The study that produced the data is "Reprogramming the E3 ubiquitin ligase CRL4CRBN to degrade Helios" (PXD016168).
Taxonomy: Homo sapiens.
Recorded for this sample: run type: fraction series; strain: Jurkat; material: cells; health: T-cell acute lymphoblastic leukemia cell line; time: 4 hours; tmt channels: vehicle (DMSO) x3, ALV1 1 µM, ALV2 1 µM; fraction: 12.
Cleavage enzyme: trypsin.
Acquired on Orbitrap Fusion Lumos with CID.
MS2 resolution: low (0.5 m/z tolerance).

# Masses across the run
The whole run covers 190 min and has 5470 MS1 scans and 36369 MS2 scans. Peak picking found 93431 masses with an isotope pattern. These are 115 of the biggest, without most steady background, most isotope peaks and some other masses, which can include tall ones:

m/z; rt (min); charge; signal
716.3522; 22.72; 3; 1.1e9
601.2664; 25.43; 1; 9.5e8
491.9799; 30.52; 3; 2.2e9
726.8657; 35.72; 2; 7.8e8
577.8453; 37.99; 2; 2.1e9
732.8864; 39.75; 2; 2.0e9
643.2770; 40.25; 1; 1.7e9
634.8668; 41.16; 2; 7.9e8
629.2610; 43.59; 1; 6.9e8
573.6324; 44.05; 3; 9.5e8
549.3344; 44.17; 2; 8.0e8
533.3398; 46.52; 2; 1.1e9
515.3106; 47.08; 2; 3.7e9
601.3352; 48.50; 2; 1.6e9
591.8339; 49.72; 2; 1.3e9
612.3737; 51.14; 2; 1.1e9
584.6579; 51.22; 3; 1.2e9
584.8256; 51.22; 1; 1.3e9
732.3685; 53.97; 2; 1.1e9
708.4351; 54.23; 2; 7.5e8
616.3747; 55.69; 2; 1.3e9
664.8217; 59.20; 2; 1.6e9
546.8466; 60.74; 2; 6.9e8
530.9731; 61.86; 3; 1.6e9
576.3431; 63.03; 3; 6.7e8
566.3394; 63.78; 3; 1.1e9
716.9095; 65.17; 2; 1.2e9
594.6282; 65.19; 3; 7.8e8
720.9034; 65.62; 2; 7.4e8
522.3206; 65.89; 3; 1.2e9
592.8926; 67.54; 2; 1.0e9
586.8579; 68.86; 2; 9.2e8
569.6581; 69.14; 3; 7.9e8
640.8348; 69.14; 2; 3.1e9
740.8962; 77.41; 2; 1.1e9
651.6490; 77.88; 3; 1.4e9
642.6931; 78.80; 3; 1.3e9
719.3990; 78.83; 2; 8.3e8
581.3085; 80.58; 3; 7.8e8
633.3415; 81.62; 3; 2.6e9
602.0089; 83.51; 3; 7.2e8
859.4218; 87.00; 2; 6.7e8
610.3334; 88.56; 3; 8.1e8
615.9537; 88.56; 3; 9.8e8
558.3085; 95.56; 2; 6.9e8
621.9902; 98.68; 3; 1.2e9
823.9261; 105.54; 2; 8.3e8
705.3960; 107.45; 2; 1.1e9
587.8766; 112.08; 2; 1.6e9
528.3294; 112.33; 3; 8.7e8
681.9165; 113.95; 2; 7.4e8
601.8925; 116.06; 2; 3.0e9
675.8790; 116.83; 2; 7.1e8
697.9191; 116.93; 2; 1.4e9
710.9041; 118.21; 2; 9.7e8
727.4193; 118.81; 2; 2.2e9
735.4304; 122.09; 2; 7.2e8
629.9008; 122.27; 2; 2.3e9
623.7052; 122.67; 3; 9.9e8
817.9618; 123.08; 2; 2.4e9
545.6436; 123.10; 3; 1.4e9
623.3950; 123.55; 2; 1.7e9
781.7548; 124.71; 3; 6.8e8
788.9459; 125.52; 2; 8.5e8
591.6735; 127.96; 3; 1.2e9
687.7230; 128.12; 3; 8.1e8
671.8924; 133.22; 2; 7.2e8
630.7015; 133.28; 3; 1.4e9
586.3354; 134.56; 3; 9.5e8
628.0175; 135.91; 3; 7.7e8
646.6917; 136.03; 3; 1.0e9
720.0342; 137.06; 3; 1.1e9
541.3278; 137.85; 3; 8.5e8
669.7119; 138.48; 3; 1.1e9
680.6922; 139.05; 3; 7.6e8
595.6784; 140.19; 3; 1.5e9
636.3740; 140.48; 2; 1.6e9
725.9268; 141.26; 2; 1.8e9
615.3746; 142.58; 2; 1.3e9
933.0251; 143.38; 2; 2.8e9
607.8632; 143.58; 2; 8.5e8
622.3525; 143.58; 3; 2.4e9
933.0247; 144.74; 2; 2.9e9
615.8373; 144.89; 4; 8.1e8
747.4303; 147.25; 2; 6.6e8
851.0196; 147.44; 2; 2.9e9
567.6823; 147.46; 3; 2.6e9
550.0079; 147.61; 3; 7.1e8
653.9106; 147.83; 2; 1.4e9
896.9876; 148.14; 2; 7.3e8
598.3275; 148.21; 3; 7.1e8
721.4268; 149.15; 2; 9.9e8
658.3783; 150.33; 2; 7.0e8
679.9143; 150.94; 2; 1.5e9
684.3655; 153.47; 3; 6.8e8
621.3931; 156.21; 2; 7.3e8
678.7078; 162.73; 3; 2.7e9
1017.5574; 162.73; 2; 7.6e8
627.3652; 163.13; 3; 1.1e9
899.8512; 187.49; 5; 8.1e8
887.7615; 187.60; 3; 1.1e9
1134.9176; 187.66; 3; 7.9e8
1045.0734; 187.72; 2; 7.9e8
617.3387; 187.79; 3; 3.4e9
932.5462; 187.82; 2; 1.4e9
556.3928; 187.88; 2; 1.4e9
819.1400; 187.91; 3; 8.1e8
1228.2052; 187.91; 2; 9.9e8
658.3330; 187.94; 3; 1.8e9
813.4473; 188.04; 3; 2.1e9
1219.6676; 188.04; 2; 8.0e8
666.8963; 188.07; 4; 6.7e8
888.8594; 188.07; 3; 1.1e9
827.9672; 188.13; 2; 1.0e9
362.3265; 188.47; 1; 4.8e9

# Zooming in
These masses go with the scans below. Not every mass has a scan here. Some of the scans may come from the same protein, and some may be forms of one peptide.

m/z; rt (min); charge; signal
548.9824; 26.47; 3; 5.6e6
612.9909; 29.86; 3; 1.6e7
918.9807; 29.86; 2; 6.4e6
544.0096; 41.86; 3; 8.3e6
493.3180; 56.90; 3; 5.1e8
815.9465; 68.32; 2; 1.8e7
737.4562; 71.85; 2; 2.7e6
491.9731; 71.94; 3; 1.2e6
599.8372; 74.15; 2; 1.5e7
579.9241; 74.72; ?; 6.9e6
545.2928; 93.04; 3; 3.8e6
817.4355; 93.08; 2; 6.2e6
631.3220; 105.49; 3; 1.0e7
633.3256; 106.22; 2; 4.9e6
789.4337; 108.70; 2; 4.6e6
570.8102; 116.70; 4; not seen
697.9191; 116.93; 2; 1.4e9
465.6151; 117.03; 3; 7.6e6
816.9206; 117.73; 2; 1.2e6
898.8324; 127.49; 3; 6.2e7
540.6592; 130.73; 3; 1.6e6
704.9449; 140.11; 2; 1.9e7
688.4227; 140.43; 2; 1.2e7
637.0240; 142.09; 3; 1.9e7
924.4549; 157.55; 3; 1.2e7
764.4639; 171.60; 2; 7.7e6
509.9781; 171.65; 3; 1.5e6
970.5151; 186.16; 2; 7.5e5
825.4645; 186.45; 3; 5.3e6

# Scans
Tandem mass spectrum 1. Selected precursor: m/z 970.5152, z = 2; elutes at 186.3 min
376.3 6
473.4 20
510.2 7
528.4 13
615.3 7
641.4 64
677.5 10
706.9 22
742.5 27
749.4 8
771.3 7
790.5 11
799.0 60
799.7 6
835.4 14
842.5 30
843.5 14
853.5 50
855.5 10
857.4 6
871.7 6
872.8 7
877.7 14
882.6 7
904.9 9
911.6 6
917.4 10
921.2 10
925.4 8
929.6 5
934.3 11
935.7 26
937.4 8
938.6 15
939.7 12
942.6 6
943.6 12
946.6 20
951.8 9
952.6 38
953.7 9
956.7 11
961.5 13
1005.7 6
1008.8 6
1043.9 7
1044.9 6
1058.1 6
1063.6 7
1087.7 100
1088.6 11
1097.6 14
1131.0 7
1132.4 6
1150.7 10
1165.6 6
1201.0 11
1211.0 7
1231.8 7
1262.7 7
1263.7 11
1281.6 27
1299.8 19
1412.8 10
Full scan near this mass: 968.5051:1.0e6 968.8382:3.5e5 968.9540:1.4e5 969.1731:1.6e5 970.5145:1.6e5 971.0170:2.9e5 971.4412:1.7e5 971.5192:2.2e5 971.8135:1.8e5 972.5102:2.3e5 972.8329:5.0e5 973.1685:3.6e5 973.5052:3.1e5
Labelled peaks: nothing assigned
Leading candidate: unidentified

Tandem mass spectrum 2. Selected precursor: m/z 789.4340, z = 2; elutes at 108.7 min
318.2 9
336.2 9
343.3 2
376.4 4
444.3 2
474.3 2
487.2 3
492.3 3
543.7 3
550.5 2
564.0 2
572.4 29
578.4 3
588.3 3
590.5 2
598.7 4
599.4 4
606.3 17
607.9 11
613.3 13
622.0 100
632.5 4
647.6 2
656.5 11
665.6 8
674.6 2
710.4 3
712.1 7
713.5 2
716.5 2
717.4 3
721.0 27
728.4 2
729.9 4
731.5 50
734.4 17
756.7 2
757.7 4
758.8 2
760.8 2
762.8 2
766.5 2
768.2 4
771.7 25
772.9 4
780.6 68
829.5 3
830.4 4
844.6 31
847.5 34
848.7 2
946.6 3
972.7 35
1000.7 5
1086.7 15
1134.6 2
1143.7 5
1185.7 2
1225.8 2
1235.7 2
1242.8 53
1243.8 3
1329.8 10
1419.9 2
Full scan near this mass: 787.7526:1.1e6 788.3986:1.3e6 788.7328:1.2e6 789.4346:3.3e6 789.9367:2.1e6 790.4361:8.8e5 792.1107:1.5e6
Labelled peaks: 336.2 y3; 492.3 y5; 606.3 y6; 734.4 y7; 847.5 y8; 946.6 y9; 1235.7 y12; 343.3 b1; 444.3 b2; 632.5 b4; 731.5 b5; 844.6 b6; 972.7 b7; 1086.7 b8; 1143.7 b9; 1242.8 b10; 1329.8 b11; 318.2 y3-H2O; 474.3 y5-H2O; 588.3 y6-H2O; 716.5 y7-H2O; 717.4 y7-NH3; 829.5 y8-H2O; 830.4 y8-NH3; 713.5 b5-H2O; 1225.8 b10-NH3; 780.6 precursor-H2O 2+; 1243.8 b10 iso1
Leading candidate: [TMT6plex]-LTSTVLQNGVSET
P(correct): 99%
Alternative assignments: none in contention
From: RNA polymerase II-associated protein 1 (RPAP1, Q9BWH6)

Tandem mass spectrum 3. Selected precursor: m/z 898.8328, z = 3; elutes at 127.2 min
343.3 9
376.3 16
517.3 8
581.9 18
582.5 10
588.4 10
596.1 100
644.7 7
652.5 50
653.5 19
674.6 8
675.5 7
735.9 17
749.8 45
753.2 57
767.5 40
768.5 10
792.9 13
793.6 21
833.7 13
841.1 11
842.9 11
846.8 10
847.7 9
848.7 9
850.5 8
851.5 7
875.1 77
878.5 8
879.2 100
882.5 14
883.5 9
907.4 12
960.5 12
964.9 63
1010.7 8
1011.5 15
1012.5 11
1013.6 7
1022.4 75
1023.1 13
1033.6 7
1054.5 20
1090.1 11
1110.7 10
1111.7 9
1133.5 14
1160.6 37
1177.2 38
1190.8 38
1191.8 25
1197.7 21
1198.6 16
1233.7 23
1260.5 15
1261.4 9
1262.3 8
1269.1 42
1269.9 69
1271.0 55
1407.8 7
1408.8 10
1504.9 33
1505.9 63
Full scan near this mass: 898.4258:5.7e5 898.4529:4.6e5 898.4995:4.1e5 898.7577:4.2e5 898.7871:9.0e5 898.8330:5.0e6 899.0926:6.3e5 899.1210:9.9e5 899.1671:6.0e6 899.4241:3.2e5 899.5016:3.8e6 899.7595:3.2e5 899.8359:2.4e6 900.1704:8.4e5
Labelled peaks: 376.3 y1; 652.5 y3; 767.5 y4; 882.5 y5; 1011.5 y6; 1110.7 y7; 1197.7 y8; 1407.8 y10; 1504.9 y11; 753.2 y11 2+; 960.5 y13 2+; 1010.7 y14 2+; 1054.5 y15 2+; 1133.5 y17 2+; 343.3 b1; 517.3 b3; 588.4 b4; 675.5 b5; 1190.8 b8; 596.1 b8 2+; 644.7 b9 2+; 749.8 b11 2+; 792.9 b12 2+; 842.9 b13 2+; 907.4 b14 2+; 964.9 b15 2+; 1022.4 b16 2+; 1160.6 b18 2+; 1269.9 b9-H2O; 833.7 b13-H2O 2+ or b7; 653.5 y3 iso1; 768.5 y4 iso1; 883.5 y5 iso1; 1012.5 y6 iso1; 1111.7 y7 iso1; 1191.8 b8 iso1; 1198.6 y8 iso1; 1271.0 b9-H2O iso1
Leading candidate: [TMT6plex]-LSSASTGK[TMT6plex]PPLSVEDDFEK[TMT6plex]
P(correct): 99%
Alternative assignments: none in contention
From: Zinc finger CCCH domain-containing protein 11A (ZC3H11A, O75152) (or a close relative)

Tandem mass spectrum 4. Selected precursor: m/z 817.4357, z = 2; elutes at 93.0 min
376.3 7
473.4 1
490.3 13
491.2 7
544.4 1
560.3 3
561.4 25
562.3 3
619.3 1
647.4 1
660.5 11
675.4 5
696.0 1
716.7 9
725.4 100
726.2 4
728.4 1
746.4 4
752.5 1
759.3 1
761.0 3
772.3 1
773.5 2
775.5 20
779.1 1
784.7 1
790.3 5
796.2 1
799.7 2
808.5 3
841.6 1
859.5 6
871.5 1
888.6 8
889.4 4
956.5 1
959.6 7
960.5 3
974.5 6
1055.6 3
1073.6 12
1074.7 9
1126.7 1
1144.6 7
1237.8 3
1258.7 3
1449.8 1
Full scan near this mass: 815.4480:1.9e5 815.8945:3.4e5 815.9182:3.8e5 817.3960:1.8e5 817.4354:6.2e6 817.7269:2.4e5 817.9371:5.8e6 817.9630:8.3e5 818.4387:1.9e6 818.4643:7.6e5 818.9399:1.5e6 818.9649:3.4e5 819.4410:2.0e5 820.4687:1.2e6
Labelled peaks: 376.3 y1; 490.3 y2; 561.4 y3; 660.5 y4; 775.5 y5; 888.6 y6; 959.6 y7; 1074.7 y8; 1237.8 y9; 725.4 y11 2+; 761.0 y12 2+; 560.3 b5; 675.4 b6; 746.4 b7; 859.5 b8; 974.5 b9; 1073.6 b10; 1144.6 b11; 1258.7 b12; 716.7 y11-H2O 2+; 728.4 b7-H2O; 956.5 b9-H2O; 1055.6 b10-H2O; 808.5 precursor-H2O 2+; 562.3 y3 iso1; 889.4 y6 iso1; 960.5 y7 iso1
Leading candidate: LAPDYDALDVANK[TMT6plex]
P(correct): 99%
Alternative assignments: none in contention
From: Large ribosomal subunit protein uL23 (RPL23A, P62750)

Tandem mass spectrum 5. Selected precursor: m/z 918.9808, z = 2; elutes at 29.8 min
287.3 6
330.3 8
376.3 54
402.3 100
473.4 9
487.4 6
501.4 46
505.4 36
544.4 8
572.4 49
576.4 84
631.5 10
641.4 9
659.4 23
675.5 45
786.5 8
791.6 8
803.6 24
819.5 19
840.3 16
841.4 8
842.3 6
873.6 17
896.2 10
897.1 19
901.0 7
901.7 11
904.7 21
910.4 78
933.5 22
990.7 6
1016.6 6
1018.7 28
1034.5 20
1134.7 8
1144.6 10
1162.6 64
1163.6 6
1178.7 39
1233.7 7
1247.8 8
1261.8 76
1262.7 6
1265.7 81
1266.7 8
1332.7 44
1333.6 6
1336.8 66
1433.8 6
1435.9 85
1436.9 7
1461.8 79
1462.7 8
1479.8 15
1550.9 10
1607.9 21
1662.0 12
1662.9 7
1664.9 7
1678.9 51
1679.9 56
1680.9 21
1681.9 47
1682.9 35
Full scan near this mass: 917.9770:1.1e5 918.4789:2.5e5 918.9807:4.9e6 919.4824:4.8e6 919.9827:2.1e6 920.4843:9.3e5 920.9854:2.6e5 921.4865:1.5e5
Labelled peaks: 376.3 y1; 505.4 y2; 576.4 y3; 675.5 y4; 803.6 y5; 904.7 y6; 1018.7 y7; 1178.7 y8; 1265.7 y9; 1336.8 y10; 1435.9 y11; 1550.9 y12; 287.3 b1; 402.3 b2; 501.4 b3; 572.4 b4; 659.4 b5; 819.5 b6; 933.5 b7; 1034.5 b8; 1162.6 b9; 1261.8 b10; 1332.7 b11; 1461.8 b12; 487.4 y2-H2O; 786.5 y5-NH3; 1247.8 y9-H2O; 641.4 b5-H2O; 1016.6 b8-H2O; 1144.6 b9-H2O; 473.4 a3; 544.4 a4; 631.5 a5; 791.6 a6; 1134.7 a9; 1233.7 a10; 1433.8 a12; 910.4 precursor-H2O 2+; 1163.6 b9 iso1; 1262.7 b10 iso1; 1266.7 y9 iso1; 1333.6 b11 iso1; 1436.9 y11 iso1; 1462.7 b12 iso1
Leading candidate: [TMT6plex]-GDVASC[Carbamidomethyl]NTQVAEK[TMT6plex]
P(correct): 99%
Alternative assignments: none in contention
From: Zinc finger CCCH domain-containing protein 11A (ZC3H11A, O75152) (or a close relative)

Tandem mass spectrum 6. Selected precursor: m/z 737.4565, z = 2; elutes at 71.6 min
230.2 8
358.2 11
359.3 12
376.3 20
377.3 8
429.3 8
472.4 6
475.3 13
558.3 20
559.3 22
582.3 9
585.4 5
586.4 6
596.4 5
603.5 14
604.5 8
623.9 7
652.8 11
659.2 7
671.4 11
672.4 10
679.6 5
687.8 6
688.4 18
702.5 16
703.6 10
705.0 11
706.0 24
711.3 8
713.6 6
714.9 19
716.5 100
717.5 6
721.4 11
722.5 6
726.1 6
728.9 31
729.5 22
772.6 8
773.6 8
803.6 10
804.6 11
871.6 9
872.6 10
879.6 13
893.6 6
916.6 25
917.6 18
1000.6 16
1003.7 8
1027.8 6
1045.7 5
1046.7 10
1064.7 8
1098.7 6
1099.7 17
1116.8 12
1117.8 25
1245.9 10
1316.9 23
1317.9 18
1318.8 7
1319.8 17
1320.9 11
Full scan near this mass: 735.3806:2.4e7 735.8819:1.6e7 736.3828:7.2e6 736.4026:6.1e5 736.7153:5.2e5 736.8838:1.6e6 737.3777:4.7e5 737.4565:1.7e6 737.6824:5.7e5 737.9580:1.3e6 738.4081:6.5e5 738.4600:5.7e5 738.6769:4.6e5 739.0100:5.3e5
Labelled peaks: 376.3 y1; 475.3 y2; 603.5 y3; 702.5 y4; 803.6 y5; 916.6 y6; 1045.7 y7; 1116.8 y8; 358.2 b1; 429.3 b2; 558.3 b3; 671.4 b4; 772.6 b5; 871.6 b6; 359.3 y1-NH3; 585.4 y3-H2O; 586.4 y3-NH3; 1027.8 y7-H2O; 1099.7 y8-NH3; 728.9 precursor-H2O 2+; 917.6 y6 iso1
Leading candidate: [TMT6plex]-QAELTVQVK[TMT6plex]
P(correct): 99%
Alternative assignments: none in contention
From: Poliovirus receptor (PVR, P15151)

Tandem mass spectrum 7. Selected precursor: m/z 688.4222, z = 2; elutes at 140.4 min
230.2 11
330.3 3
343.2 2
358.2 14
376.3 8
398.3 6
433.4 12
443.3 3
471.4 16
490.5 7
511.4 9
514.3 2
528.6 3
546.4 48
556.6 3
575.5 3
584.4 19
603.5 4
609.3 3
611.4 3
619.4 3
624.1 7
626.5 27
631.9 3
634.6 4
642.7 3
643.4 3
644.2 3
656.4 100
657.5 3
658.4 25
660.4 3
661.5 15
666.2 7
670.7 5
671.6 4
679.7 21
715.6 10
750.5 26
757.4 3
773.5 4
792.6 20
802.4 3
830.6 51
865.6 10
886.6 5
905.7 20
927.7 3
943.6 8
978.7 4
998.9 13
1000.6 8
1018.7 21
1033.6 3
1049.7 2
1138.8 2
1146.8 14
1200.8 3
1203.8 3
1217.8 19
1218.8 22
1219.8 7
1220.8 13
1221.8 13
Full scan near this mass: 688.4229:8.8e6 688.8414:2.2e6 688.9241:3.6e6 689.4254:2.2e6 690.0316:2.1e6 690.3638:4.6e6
Labelled peaks: 376.3 y1; 433.4 y2; 546.4 y3; 661.5 y4; 792.6 y5; 905.7 y6; 1018.7 y7; 358.2 b1; 471.4 b2; 584.4 b3; 715.6 b4; 830.6 b5; 943.6 b6; 1000.6 b7; 643.4 y4-H2O; 330.3 a1; 443.3 a2; 556.6 a3; 679.7 precursor-H2O 2+
Leading candidate: [TMT6plex]-QLLMDLGK[TMT6plex]
P(correct): 99%
Alternative assignments: none in contention
From: PHD finger protein 20 (PHF20, Q9BVI0)

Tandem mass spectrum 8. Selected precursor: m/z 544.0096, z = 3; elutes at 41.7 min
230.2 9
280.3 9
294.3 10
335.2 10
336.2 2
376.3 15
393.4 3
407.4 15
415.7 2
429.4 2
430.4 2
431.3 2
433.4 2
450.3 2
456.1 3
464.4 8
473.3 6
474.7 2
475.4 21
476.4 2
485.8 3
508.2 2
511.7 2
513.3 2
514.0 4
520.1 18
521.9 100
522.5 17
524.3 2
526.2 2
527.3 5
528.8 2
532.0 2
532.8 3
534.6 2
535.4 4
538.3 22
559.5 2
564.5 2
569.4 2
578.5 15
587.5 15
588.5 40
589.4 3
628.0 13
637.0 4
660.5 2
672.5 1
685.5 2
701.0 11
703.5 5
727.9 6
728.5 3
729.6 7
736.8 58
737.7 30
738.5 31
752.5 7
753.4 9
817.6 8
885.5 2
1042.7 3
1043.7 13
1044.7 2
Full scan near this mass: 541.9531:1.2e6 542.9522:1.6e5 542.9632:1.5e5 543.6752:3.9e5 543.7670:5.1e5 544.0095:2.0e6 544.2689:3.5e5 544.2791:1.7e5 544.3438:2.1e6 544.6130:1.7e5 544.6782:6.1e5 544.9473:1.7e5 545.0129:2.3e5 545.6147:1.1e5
Labelled peaks: 376.3 y1; 475.4 y2; 588.5 y3; 703.5 y4; 817.6 y5; 1043.7 y7; 522.5 y7 2+; 587.5 b1; 294.3 b1 2+; 407.4 b3 2+; 464.4 b4 2+; 1042.7 b5; 521.9 b5 2+; 578.5 b6 2+; 628.0 b7 2+; 538.3 precursor-H2O 3+; 476.4 y2 iso1; 589.4 y3 iso1; 1044.7 y7 iso1
Leading candidate: [TMT6plex]-K[TMT6plex]PENDIVK[TMT6plex]
P(correct): 99%
Alternative assignments: none in contention
From: PHD finger protein 20 (PHF20, Q9BVI0)

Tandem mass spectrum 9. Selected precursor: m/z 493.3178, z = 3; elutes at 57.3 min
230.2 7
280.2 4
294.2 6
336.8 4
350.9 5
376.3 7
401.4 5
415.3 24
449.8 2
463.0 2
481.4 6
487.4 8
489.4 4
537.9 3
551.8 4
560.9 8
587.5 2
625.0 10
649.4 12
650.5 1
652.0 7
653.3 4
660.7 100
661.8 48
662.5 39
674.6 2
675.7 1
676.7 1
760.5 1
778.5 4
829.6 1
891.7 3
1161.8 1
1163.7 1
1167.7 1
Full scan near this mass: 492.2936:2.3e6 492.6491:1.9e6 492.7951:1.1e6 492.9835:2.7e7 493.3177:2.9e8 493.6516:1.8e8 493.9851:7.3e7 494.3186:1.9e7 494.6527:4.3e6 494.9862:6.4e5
Labelled peaks: 376.3 y1; 660.7 y3; 891.7 y6; 674.6 b2; 661.8 y3 iso1
Leading candidate: [TMT6plex]-K[TMT6plex]SGSRQK[TMT6plex]
P(correct): 50%
Alternative assignments: [TMT6plex]-K[TMT6plex]SSMPIK[TMT6plex], 10%; something else, 40%

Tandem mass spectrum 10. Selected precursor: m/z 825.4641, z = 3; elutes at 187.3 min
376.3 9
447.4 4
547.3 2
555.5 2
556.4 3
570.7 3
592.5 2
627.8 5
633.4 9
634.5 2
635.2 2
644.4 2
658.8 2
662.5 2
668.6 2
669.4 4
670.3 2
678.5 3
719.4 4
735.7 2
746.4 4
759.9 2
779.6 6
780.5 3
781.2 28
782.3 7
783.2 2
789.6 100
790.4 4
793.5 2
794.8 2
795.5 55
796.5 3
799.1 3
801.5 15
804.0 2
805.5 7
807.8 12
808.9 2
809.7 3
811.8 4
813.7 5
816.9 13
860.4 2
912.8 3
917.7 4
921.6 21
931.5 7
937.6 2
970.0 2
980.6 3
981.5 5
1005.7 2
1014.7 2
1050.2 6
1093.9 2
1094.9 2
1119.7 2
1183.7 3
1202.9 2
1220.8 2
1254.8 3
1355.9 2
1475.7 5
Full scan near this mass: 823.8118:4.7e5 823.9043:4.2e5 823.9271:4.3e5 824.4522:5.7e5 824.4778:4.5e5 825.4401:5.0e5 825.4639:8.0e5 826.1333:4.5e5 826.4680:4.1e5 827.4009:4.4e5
Labelled peaks: 376.3 y1; 447.4 y2; 633.4 y4; 746.4 y5; 860.4 y6; 917.7 y7; 1119.7 y9; 1220.8 y10; 555.5 b3; 668.6 b4; 1183.7 b9; 1254.8 b10; 1355.9 b11; 678.5 b11 2+; 779.6 b13 2+; 807.8 b14 2+; 921.6 b16 2+; 1050.2 b19 2+; 634.5 y4 iso1
Leading candidate: [TMT6plex]-VLIIITDGEATDSGNIDAAK[TMT6plex]
P(correct): 90%
Alternative assignments: none in contention
From: Integrin alpha-L (ITGAL, P20701)

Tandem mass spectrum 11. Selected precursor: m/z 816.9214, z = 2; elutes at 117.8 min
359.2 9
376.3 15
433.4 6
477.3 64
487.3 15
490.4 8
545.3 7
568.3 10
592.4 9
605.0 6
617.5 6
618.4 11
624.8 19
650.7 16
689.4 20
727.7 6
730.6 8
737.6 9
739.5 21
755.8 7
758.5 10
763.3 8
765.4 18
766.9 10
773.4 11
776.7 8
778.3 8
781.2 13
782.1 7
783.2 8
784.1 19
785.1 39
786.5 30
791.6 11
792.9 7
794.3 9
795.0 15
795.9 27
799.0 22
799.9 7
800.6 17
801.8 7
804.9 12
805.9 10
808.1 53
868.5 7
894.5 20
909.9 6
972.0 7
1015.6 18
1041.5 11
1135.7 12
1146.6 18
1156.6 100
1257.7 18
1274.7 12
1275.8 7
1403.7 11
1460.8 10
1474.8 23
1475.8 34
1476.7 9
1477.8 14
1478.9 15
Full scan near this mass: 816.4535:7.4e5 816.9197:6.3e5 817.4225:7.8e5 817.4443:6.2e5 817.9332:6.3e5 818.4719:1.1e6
Labelled peaks: 376.3 y1; 477.3 y2; 592.4 y3; 739.5 y4; 868.5 y5; 1015.6 y6; 1146.6 y7; 1274.7 y8; 359.2 b1; 487.3 b2; 618.4 b3; 765.4 b4; 894.5 b5; 1041.5 b6; 1156.6 b7; 1257.7 b8 or y8-NH3; 808.1 precursor-H2O 2+; 1275.8 y8 iso1
Leading candidate: [TMT6plex]-Q[Deamidated]QMFEFDTK[TMT6plex]
P(correct): 95%
Alternative assignments: [TMT6plex]-QQ[Deamidated]MFEFDTK[TMT6plex], 5%
From: Ubiquitin carboxyl-terminal hydrolase isozyme L5 (UCHL5, Q9Y5K5)

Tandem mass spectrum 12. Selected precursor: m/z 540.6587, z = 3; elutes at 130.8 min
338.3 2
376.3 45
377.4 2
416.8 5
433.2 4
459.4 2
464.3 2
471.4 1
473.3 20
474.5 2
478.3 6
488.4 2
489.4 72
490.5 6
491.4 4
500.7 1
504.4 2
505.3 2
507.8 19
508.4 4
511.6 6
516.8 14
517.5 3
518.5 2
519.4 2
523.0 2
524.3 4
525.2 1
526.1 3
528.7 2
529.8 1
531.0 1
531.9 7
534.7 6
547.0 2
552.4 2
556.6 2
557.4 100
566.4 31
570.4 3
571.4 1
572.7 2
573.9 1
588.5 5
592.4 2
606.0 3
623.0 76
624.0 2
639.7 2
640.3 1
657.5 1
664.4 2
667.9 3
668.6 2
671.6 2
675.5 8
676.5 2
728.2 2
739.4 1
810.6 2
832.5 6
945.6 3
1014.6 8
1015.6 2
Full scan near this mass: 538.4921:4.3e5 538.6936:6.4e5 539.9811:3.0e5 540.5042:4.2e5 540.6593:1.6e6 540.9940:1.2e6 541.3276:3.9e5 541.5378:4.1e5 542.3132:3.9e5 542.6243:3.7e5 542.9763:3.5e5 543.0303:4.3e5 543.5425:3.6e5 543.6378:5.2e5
Labelled peaks: 376.3 y1; 489.4 y2; 588.5 y3; 675.5 y4; 517.5 b3; 832.5 b6; 416.8 b6 2+; 945.6 b7; 473.3 b7 2+; 516.8 b8 2+; 566.4 b9 2+; 623.0 b10 2+; 1014.6 b8-H2O; 507.8 b8-H2O 2+; 557.4 b9-H2O 2+; 377.4 y1 iso1; 490.5 y2 iso1; 676.5 y4 iso1; 1015.6 b8-H2O iso1
Leading candidate: [TMT6plex]-SSLEEGISVLK[TMT6plex]
P(correct): 99%
Alternative assignments: none in contention
From: 5-taurinomethyluridine-[tRNA] synthase subunit MTO1, mitochondrial (MTO1, Q9Y2Z2)

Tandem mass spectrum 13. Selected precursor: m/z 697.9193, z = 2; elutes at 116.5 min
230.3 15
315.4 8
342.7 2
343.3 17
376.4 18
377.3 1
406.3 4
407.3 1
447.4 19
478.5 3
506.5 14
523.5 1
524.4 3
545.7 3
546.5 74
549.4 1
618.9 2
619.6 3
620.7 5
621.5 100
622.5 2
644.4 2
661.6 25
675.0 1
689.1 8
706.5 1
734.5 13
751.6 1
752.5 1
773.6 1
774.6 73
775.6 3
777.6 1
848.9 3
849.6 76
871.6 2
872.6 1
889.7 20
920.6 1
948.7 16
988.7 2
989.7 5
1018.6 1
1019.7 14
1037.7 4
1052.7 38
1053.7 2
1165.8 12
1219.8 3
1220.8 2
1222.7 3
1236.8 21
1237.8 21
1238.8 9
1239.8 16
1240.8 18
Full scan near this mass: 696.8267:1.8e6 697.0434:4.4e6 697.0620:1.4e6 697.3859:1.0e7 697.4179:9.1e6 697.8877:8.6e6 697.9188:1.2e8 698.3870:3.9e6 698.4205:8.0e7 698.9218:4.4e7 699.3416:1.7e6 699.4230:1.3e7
Labelled peaks: 376.4 y1; 447.4 y2; 546.5 y3; 661.6 y4; 774.6 y5; 889.7 y6; 1052.7 y7; 343.3 b1; 506.5 b2; 621.5 b3; 734.5 b4; 849.6 b5; 948.7 b6; 1019.7 b7; 871.6 y6-H2O; 315.4 a1; 478.5 a2; 689.1 precursor-H2O 2+; 377.3 y1 iso1; 622.5 b3 iso1; 775.6 y5 iso1; 1053.7 y7 iso1
Leading candidate: [TMT6plex]-LYDIDVAK[TMT6plex]
P(correct): 99%
Alternative assignments: none in contention
From: Large ribosomal subunit protein uL23 (RPL23A, P62750)

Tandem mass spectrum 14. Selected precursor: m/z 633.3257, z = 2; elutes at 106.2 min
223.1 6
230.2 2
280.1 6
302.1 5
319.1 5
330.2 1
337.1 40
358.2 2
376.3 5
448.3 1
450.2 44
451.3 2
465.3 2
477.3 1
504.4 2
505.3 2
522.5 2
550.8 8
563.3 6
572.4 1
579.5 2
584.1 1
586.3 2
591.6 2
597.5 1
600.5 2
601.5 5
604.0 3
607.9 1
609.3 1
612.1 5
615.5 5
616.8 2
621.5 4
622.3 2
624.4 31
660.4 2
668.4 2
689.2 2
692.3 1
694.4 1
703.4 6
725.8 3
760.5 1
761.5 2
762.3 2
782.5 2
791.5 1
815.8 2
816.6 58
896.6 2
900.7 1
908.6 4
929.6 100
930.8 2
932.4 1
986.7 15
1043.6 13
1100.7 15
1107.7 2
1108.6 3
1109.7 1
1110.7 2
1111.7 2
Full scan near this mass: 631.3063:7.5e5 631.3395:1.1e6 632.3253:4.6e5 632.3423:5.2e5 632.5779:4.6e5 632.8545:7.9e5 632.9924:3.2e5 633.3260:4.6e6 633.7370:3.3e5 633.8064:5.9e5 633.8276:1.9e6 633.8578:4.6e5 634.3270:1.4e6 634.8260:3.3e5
Labelled peaks: 223.1 y2; 280.1 y3; 337.1 y4; 450.2 y5; 563.3 y6; 703.4 b4; 816.6 b5; 929.6 b6; 986.7 b7; 1043.6 b8; 1100.7 b9; 319.1 y4-H2O; 624.4 precursor-H2O 2+; 451.3 y5 iso1; 930.8 b6 iso1
Leading candidate: [TMT6plex]-VNEMIIGGGM[Oxidation]
P(correct): 99%
Alternative assignments: none in contention
From: Phosphoglycerate kinase 1 (PGK1, P00558) (or a close relative)

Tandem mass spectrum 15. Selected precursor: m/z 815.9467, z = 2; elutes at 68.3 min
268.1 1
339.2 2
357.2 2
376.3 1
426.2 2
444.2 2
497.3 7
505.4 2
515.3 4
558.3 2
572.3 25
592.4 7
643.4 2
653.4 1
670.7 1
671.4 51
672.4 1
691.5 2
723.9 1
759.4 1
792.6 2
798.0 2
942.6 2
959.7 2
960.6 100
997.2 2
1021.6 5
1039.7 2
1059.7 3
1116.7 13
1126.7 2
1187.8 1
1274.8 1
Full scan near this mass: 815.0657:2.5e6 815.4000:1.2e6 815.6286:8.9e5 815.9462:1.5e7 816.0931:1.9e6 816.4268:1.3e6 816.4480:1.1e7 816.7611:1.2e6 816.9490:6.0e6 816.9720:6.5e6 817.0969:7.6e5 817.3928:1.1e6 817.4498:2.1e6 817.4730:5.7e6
Labelled peaks: 376.3 y1; 505.4 y2; 592.4 y3; 691.5 y4; 792.6 y5; 960.6 y7; 1059.7 y8; 1116.7 y9; 444.2 b5; 515.3 b6; 572.3 b7; 671.4 b8; 1039.7 b12; 1126.7 b13; 942.6 y7-H2O; 339.2 b4-H2O; 426.2 b5-H2O; 497.3 b6-H2O; 653.4 b8-H2O; 1021.6 b12-H2O; 643.4 a8; 672.4 b8 iso1
Leading candidate: [Acetyl]-AATASAGVPATVSEK[TMT6plex]
P(correct): 99%
Alternative assignments: none in contention
From: Ran-binding protein 6 (RANBP6, O60518)

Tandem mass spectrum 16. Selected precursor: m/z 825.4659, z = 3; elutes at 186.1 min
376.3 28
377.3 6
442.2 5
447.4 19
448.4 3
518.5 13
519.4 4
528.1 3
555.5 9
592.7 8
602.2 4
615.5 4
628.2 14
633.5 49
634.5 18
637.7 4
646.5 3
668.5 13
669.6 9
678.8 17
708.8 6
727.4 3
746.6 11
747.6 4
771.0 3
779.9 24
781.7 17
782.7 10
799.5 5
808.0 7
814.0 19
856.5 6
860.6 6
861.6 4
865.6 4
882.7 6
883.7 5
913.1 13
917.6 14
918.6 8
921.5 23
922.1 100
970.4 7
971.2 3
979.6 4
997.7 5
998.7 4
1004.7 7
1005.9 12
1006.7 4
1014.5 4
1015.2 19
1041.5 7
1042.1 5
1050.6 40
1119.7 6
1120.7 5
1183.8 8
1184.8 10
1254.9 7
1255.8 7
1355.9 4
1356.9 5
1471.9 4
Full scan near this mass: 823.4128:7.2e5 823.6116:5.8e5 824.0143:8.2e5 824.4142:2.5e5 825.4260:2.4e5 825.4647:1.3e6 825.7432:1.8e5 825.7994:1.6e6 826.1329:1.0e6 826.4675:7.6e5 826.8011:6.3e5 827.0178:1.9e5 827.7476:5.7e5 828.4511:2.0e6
Same precursor as scan 10. Recurring here: that scan's b16 2+, y1, y2, y4, y5, y6, y7 and y9.
Labelled peaks: 376.3 y1; 447.4 y2; 518.5 y3; 633.5 y4; 746.6 y5; 860.6 y6; 917.6 y7; 1004.7 y8; 1119.7 y9; 646.5 y11 2+; 555.5 b3; 668.5 b4; 781.7 b5; 882.7 b6; 997.7 b7; 1183.8 b9; 1254.9 b10; 628.2 b10 2+; 1355.9 b11; 678.8 b11 2+; 779.9 b13 2+; 808.0 b14 2+; 921.5 b16 2+; 1014.5 b18 2+; 615.5 y4-H2O; 1005.9 b18-H2O 2+; 377.3 y1 iso1; 448.4 y2 iso1; 519.4 y3 iso1; 634.5 y4 iso1; 747.6 y5 iso1; 782.7 b5 iso1; 861.6 y6 iso1; 883.7 b6 iso1; 918.6 y7 iso1; 1120.7 y9 iso1
Leading candidate: [TMT6plex]-VLIIITDGEATDSGNIDAAK[TMT6plex]
P(correct): 99%
Alternative assignments: none in contention
From: Integrin alpha-L (ITGAL, P20701)

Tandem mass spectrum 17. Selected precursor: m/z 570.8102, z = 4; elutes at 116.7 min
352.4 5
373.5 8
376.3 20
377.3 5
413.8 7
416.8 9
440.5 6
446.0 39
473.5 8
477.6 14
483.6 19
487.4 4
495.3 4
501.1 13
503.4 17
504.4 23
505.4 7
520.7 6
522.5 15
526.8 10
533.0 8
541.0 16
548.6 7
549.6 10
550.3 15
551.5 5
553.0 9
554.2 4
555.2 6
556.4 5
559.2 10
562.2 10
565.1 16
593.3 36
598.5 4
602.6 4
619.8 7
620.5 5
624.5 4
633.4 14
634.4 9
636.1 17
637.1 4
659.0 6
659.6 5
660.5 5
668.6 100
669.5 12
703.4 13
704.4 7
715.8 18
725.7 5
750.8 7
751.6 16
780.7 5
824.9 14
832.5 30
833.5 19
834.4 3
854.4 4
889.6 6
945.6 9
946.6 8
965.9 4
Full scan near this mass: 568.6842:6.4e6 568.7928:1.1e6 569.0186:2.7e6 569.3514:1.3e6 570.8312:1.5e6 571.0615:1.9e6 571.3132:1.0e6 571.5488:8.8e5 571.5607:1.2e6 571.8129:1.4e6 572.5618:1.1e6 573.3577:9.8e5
Labelled peaks: 376.3 y1; 504.4 y2; 633.4 y3; 619.8 y8 2+; 668.6 y9 2+; 446.0 y9 3+; 503.4 b2; 703.4 b4; 832.5 b5; 945.6 b6; 824.9 b12 2+; 550.3 b12 3+; 593.3 b13 3+; 487.4 y2-NH3; 377.3 y1 iso1; 505.4 y2 iso1; 704.4 b4 iso1; 833.5 b5 iso1
Leading candidate: [TMT6plex]-C[Carbamidomethyl]LAEELPHIHAFEQK[TMT6plex]
P(correct): 99%
Alternative assignments: none in contention
From: BolA-like protein 2 (BOLA2, Q9H3K6)

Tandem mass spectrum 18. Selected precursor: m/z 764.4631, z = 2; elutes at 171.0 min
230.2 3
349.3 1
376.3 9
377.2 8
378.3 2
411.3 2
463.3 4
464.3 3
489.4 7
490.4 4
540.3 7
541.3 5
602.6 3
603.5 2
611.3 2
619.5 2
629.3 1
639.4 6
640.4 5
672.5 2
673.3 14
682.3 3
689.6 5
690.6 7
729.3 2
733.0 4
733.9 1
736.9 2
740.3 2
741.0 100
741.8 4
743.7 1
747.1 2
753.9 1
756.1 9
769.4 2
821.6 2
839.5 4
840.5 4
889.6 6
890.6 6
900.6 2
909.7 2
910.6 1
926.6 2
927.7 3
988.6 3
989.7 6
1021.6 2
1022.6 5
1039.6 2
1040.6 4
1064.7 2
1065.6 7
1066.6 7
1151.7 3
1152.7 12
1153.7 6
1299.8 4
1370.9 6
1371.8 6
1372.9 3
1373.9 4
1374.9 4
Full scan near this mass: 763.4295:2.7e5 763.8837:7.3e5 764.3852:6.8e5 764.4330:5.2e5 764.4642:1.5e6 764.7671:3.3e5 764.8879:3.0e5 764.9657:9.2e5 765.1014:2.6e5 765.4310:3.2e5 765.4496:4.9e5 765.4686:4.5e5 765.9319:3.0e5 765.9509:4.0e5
Labelled peaks: 376.3 y1; 489.4 y2; 602.6 y3; 689.6 y4; 889.6 y6; 988.6 y7; 1151.7 y8; 377.2 b1; 540.3 b2; 639.4 b3; 839.5 b5; 926.6 b6; 1039.6 b7; 1152.7 b8; 1021.6 b7-H2O; 349.3 a1; 378.3 b1 iso1; 1153.7 b8 iso1
Leading candidate: [TMT6plex]-FYVEASILK[TMT6plex]
P(correct): 99%
Alternative assignments: none in contention
From: VPS35 endosomal protein-sorting factor-like (VPS35L, Q7Z3J2)

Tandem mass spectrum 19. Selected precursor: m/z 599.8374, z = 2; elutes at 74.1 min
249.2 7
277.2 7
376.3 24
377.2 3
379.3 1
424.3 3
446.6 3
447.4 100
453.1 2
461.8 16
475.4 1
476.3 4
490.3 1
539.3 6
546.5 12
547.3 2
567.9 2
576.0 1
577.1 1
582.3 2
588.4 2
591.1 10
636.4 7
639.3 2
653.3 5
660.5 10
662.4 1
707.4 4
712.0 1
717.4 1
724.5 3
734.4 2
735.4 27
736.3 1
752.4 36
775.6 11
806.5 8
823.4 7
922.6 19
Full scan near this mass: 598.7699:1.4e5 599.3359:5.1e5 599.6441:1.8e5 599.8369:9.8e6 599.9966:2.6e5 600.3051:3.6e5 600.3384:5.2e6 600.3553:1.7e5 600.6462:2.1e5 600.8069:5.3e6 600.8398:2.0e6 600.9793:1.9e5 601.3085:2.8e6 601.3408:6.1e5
Labelled peaks: 376.3 y1; 447.4 y2; 546.5 y3; 660.5 y4; 775.6 y5; 922.6 y6; 461.8 y6 2+; 277.2 b2; 424.3 b3; 539.3 b4; 653.3 b5; 752.4 b6; 823.4 b7; 636.4 b5-NH3; 734.4 b6-H2O; 735.4 b6-NH3; 806.5 b7-NH3; 249.2 a2; 724.5 a6; 591.1 precursor-H2O 2+; 377.2 y1 iso1; 547.3 y3 iso1; 736.3 b6-NH3 iso1
Leading candidate: YIFDNVAK[TMT6plex]
P(correct): 99%
Alternative assignments: none in contention
From: Reticulocalbin-1 (RCN1, Q15293)

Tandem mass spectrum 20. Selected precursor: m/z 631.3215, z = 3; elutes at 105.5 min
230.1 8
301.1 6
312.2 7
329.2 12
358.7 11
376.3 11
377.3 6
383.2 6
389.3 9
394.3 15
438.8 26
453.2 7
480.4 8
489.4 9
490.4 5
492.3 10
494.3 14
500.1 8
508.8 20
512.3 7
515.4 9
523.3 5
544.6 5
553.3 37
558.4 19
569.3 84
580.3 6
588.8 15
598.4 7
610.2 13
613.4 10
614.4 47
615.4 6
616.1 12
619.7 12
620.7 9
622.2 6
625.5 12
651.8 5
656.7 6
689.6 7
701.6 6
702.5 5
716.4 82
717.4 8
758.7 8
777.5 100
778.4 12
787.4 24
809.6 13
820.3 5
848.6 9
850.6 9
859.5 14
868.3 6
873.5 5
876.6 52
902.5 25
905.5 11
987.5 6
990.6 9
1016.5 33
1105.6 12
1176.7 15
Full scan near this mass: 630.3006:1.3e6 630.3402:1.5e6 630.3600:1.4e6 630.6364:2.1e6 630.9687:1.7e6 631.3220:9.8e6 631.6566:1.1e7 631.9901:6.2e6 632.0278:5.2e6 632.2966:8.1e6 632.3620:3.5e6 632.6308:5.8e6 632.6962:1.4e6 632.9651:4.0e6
Labelled peaks: 312.2 y2; 383.2 y3; 512.3 y4; 569.3 y5; 716.4 y6; 358.7 y6 2+; 787.4 y7; 394.3 y7 2+; 902.5 y8; 1016.5 y9; 508.8 y9 2+; 558.4 y10 2+; 689.6 y12 2+; 515.4 b3; 614.4 b4; 777.5 b5; 389.3 b5 2+; 876.6 b6; 438.8 b6 2+; 990.6 b7; 1105.6 b8; 553.3 b8 2+; 1176.7 b9; 588.8 b9 2+; 859.5 b14 2+; 494.3 y4-H2O; 850.6 b14-H2O 2+; 625.5 precursor-H2O 3+; 615.4 b4 iso1; 717.4 y6 iso1; 778.4 b5 iso1
Leading candidate: [TMT6plex]-LGDVYVNDAFGT[Formyl]AHR
P(correct): 90%
Alternative assignments: none in contention
From: Phosphoglycerate kinase 1 (PGK1, P00558) (or a close relative)

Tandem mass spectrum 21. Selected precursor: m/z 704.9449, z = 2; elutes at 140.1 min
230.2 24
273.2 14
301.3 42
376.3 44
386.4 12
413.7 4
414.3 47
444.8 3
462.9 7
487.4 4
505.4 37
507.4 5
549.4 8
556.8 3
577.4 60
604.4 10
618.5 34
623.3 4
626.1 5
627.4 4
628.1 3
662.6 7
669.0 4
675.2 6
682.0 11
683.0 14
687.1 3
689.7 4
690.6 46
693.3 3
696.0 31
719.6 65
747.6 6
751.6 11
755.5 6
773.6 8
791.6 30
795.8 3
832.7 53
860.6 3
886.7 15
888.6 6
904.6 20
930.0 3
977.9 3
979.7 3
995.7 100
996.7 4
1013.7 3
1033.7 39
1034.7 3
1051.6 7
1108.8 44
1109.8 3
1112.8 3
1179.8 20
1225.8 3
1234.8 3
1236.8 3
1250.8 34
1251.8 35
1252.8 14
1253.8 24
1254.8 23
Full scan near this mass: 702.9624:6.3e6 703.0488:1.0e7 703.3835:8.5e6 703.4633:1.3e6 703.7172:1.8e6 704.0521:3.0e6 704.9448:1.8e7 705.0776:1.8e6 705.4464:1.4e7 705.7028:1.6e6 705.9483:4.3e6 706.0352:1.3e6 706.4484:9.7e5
Labelled peaks: 376.3 y1; 505.4 y2; 618.5 y3; 719.6 y4; 832.7 y5; 995.7 y6; 1108.8 y7; 301.3 b1; 414.3 b2; 577.4 b3; 690.6 b4; 791.6 b5; 904.6 b6; 1033.7 b7; 487.4 y2-H2O; 773.6 b5-H2O; 886.7 b6-H2O; 273.2 a1; 386.4 a2; 549.4 a3; 662.6 a4; 696.0 precursor-H2O 2+; 996.7 y6 iso1; 1034.7 b7 iso1; 1109.8 y7 iso1
Leading candidate: [TMT6plex]-AIYLTLEK[TMT6plex]
P(correct): 99%
Alternative assignments: none in contention
From: Alpha-tocopherol transfer protein-like (TTPAL, Q9BTX7)

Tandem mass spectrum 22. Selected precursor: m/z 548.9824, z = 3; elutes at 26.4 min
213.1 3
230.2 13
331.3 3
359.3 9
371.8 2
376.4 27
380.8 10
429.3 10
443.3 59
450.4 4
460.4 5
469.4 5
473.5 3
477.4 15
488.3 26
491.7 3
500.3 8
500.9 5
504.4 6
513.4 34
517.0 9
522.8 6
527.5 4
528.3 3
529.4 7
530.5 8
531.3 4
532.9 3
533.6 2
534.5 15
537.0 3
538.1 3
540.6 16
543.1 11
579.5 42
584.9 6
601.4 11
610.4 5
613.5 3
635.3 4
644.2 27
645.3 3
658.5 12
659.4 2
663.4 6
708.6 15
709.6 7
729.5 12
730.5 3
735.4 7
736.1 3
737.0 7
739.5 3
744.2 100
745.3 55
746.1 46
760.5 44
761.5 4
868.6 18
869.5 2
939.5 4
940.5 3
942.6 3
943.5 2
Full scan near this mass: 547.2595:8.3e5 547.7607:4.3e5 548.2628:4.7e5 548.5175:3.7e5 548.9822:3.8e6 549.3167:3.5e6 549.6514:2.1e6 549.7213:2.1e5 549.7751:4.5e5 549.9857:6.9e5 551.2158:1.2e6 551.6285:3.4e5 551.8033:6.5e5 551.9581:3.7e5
Labelled peaks: 376.4 y1; 477.4 y2; 663.4 y4; 760.5 y5; 380.8 y5 2+; 579.5 y9 2+; 644.2 y10 2+; 359.3 b1; 488.3 b2; 601.4 b3; 658.5 b4; 729.5 b5; 443.3 b6 2+; 584.9 b9 2+; 530.5 y3-H2O; 868.6 b6-NH3; 540.6 b8-H2O 2+; 331.3 a1; 543.1 precursor-H2O 3+; 531.3 y3-H2O iso1; 659.4 b4 iso1; 730.5 b5 iso1; 761.5 y5 iso1; 869.5 b6-NH3 iso1
Leading candidate: [TMT6plex]-EELGARPDATK[TMT6plex]
P(correct): 99%
Alternative assignments: none in contention
From: Integrin alpha-L (ITGAL, P20701)

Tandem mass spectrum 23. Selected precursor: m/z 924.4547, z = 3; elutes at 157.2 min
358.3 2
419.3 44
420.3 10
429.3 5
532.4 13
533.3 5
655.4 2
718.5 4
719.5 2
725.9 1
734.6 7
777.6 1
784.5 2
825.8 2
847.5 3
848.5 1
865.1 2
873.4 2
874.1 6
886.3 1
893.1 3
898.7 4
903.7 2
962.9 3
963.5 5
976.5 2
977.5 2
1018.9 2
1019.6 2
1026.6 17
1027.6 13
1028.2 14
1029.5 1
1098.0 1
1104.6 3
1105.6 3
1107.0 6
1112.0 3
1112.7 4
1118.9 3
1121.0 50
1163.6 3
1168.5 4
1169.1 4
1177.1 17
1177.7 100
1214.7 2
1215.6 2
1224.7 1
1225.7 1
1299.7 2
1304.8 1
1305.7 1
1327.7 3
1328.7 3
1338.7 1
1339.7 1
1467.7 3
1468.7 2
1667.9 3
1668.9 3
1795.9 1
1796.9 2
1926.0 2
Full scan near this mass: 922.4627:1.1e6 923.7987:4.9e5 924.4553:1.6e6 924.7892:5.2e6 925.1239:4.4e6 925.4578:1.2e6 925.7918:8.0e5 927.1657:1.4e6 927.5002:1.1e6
Labelled peaks: 419.3 y3; 532.4 y4; 718.5 y5; 847.5 y6; 976.5 y7; 1104.6 y8; 1304.8 y10; 873.4 y14 2+; 358.3 b1; 429.3 b2; 655.4 b4; 784.5 b5; 1026.6 b7; 1338.7 b10; 1467.7 b11; 734.6 b11 2+; 1667.9 b13; 1795.9 b14; 962.9 b15 2+; 1177.1 b18 2+; 420.3 y3 iso1; 533.3 y4 iso1; 719.5 y5 iso1; 848.5 y6 iso1; 977.5 y7 iso1; 1468.7 b11 iso1; 1668.9 b13 iso1; 1796.9 b14 iso1
Leading candidate: [TMT6plex]-QAPEENQPTNESLQEEWIPFR
P(correct): 99%
Alternative assignments: none in contention
From: Platelet-activating factor acetylhydrolase 2, cytoplasmic (PAFAH2, Q99487)

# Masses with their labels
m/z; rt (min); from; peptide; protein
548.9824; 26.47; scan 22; [TMT6plex]-EELGARPDATK[TMT6plex]; ITGAL
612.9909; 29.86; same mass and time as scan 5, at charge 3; [TMT6plex]-GDVASC[Carbamidomethyl]NTQVAEK[TMT6plex]; ZC3H11A (or a close relative)
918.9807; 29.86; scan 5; [TMT6plex]-GDVASC[Carbamidomethyl]NTQVAEK[TMT6plex]; ZC3H11A (or a close relative)
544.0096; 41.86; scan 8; [TMT6plex]-K[TMT6plex]PENDIVK[TMT6plex]; PHF20
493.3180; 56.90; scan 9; [TMT6plex]-K[TMT6plex]SGSRQK[TMT6plex] (only a guess); -
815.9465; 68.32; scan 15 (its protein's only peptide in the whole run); [Acetyl]-AATASAGVPATVSEK[TMT6plex]; RANBP6 (rests on one peptide)
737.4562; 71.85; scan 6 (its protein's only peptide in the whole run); [TMT6plex]-QAELTVQVK[TMT6plex]; PVR (rests on one peptide)
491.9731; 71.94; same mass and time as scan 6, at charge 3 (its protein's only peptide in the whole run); [TMT6plex]-QAELTVQVK[TMT6plex]; PVR (rests on one peptide)
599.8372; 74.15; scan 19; YIFDNVAK[TMT6plex]; RCN1
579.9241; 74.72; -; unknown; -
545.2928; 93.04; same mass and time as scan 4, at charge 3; LAPDYDALDVANK[TMT6plex]; RPL23A
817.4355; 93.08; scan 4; LAPDYDALDVANK[TMT6plex]; RPL23A
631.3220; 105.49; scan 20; [TMT6plex]-LGDVYVNDAFGT[Formyl]AHR; PGK1 (or a close relative)
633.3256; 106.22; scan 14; [TMT6plex]-VNEMIIGGGM[Oxidation]; PGK1 (or a close relative)
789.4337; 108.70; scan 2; [TMT6plex]-LTSTVLQNGVSET; RPAP1
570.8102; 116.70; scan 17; [TMT6plex]-C[Carbamidomethyl]LAEELPHIHAFEQK[TMT6plex]; BOLA2
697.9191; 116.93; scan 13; [TMT6plex]-LYDIDVAK[TMT6plex]; RPL23A
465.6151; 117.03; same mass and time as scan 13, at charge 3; [TMT6plex]-LYDIDVAK[TMT6plex]; RPL23A
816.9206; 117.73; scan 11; [TMT6plex]-Q[Deamidated]QMFEFDTK[TMT6plex] (site uncertain); UCHL5
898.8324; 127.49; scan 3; [TMT6plex]-LSSASTGK[TMT6plex]PPLSVEDDFEK[TMT6plex]; ZC3H11A (or a close relative)
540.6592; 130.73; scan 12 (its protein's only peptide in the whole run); [TMT6plex]-SSLEEGISVLK[TMT6plex]; MTO1 (rests on one peptide)
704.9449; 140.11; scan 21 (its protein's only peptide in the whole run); [TMT6plex]-AIYLTLEK[TMT6plex]; TTPAL (rests on one peptide)
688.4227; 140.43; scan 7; [TMT6plex]-QLLMDLGK[TMT6plex]; PHF20
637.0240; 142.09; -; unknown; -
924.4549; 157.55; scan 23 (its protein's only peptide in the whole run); [TMT6plex]-QAPEENQPTNESLQEEWIPFR; PAFAH2 (rests on one peptide)
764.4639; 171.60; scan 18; [TMT6plex]-FYVEASILK[TMT6plex]; VPS35L
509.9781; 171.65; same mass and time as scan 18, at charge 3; [TMT6plex]-FYVEASILK[TMT6plex]; VPS35L
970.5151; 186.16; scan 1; unknown; -
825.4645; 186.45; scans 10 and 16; [TMT6plex]-VLIIITDGEATDSGNIDAAK[TMT6plex]; ITGAL

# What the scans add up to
- Scans 3 and 5: 2 peptides of Zinc finger CCCH domain-containing protein 11A (ZC3H11A, O75152). These scans cover residues 583-595 and 757-775 of its 810 residues. Each could also come from a close relative.
- Scans 4 and 13: 2 peptides of Large ribosomal subunit protein uL23 (RPL23A, P62750). These scans cover residues 116-123 and 140-152 of its 156 residues.
- Scans 7 and 8: 2 peptides of PHD finger protein 20 (PHF20, Q9BVI0). These scans cover residues 240-247 and 995-1002 of its 1012 residues.
- Scans 10, 16 and 22: 2 peptides of Integrin alpha-L (ITGAL, P20701). These scans cover residues 247-277 of its 1170 residues.
- Scans 14 and 20: 2 peptides of Phosphoglycerate kinase 1 (PGK1, P00558). These scans cover residues 157-171 and 231-240 of its 417 residues. Each could also come from a close relative.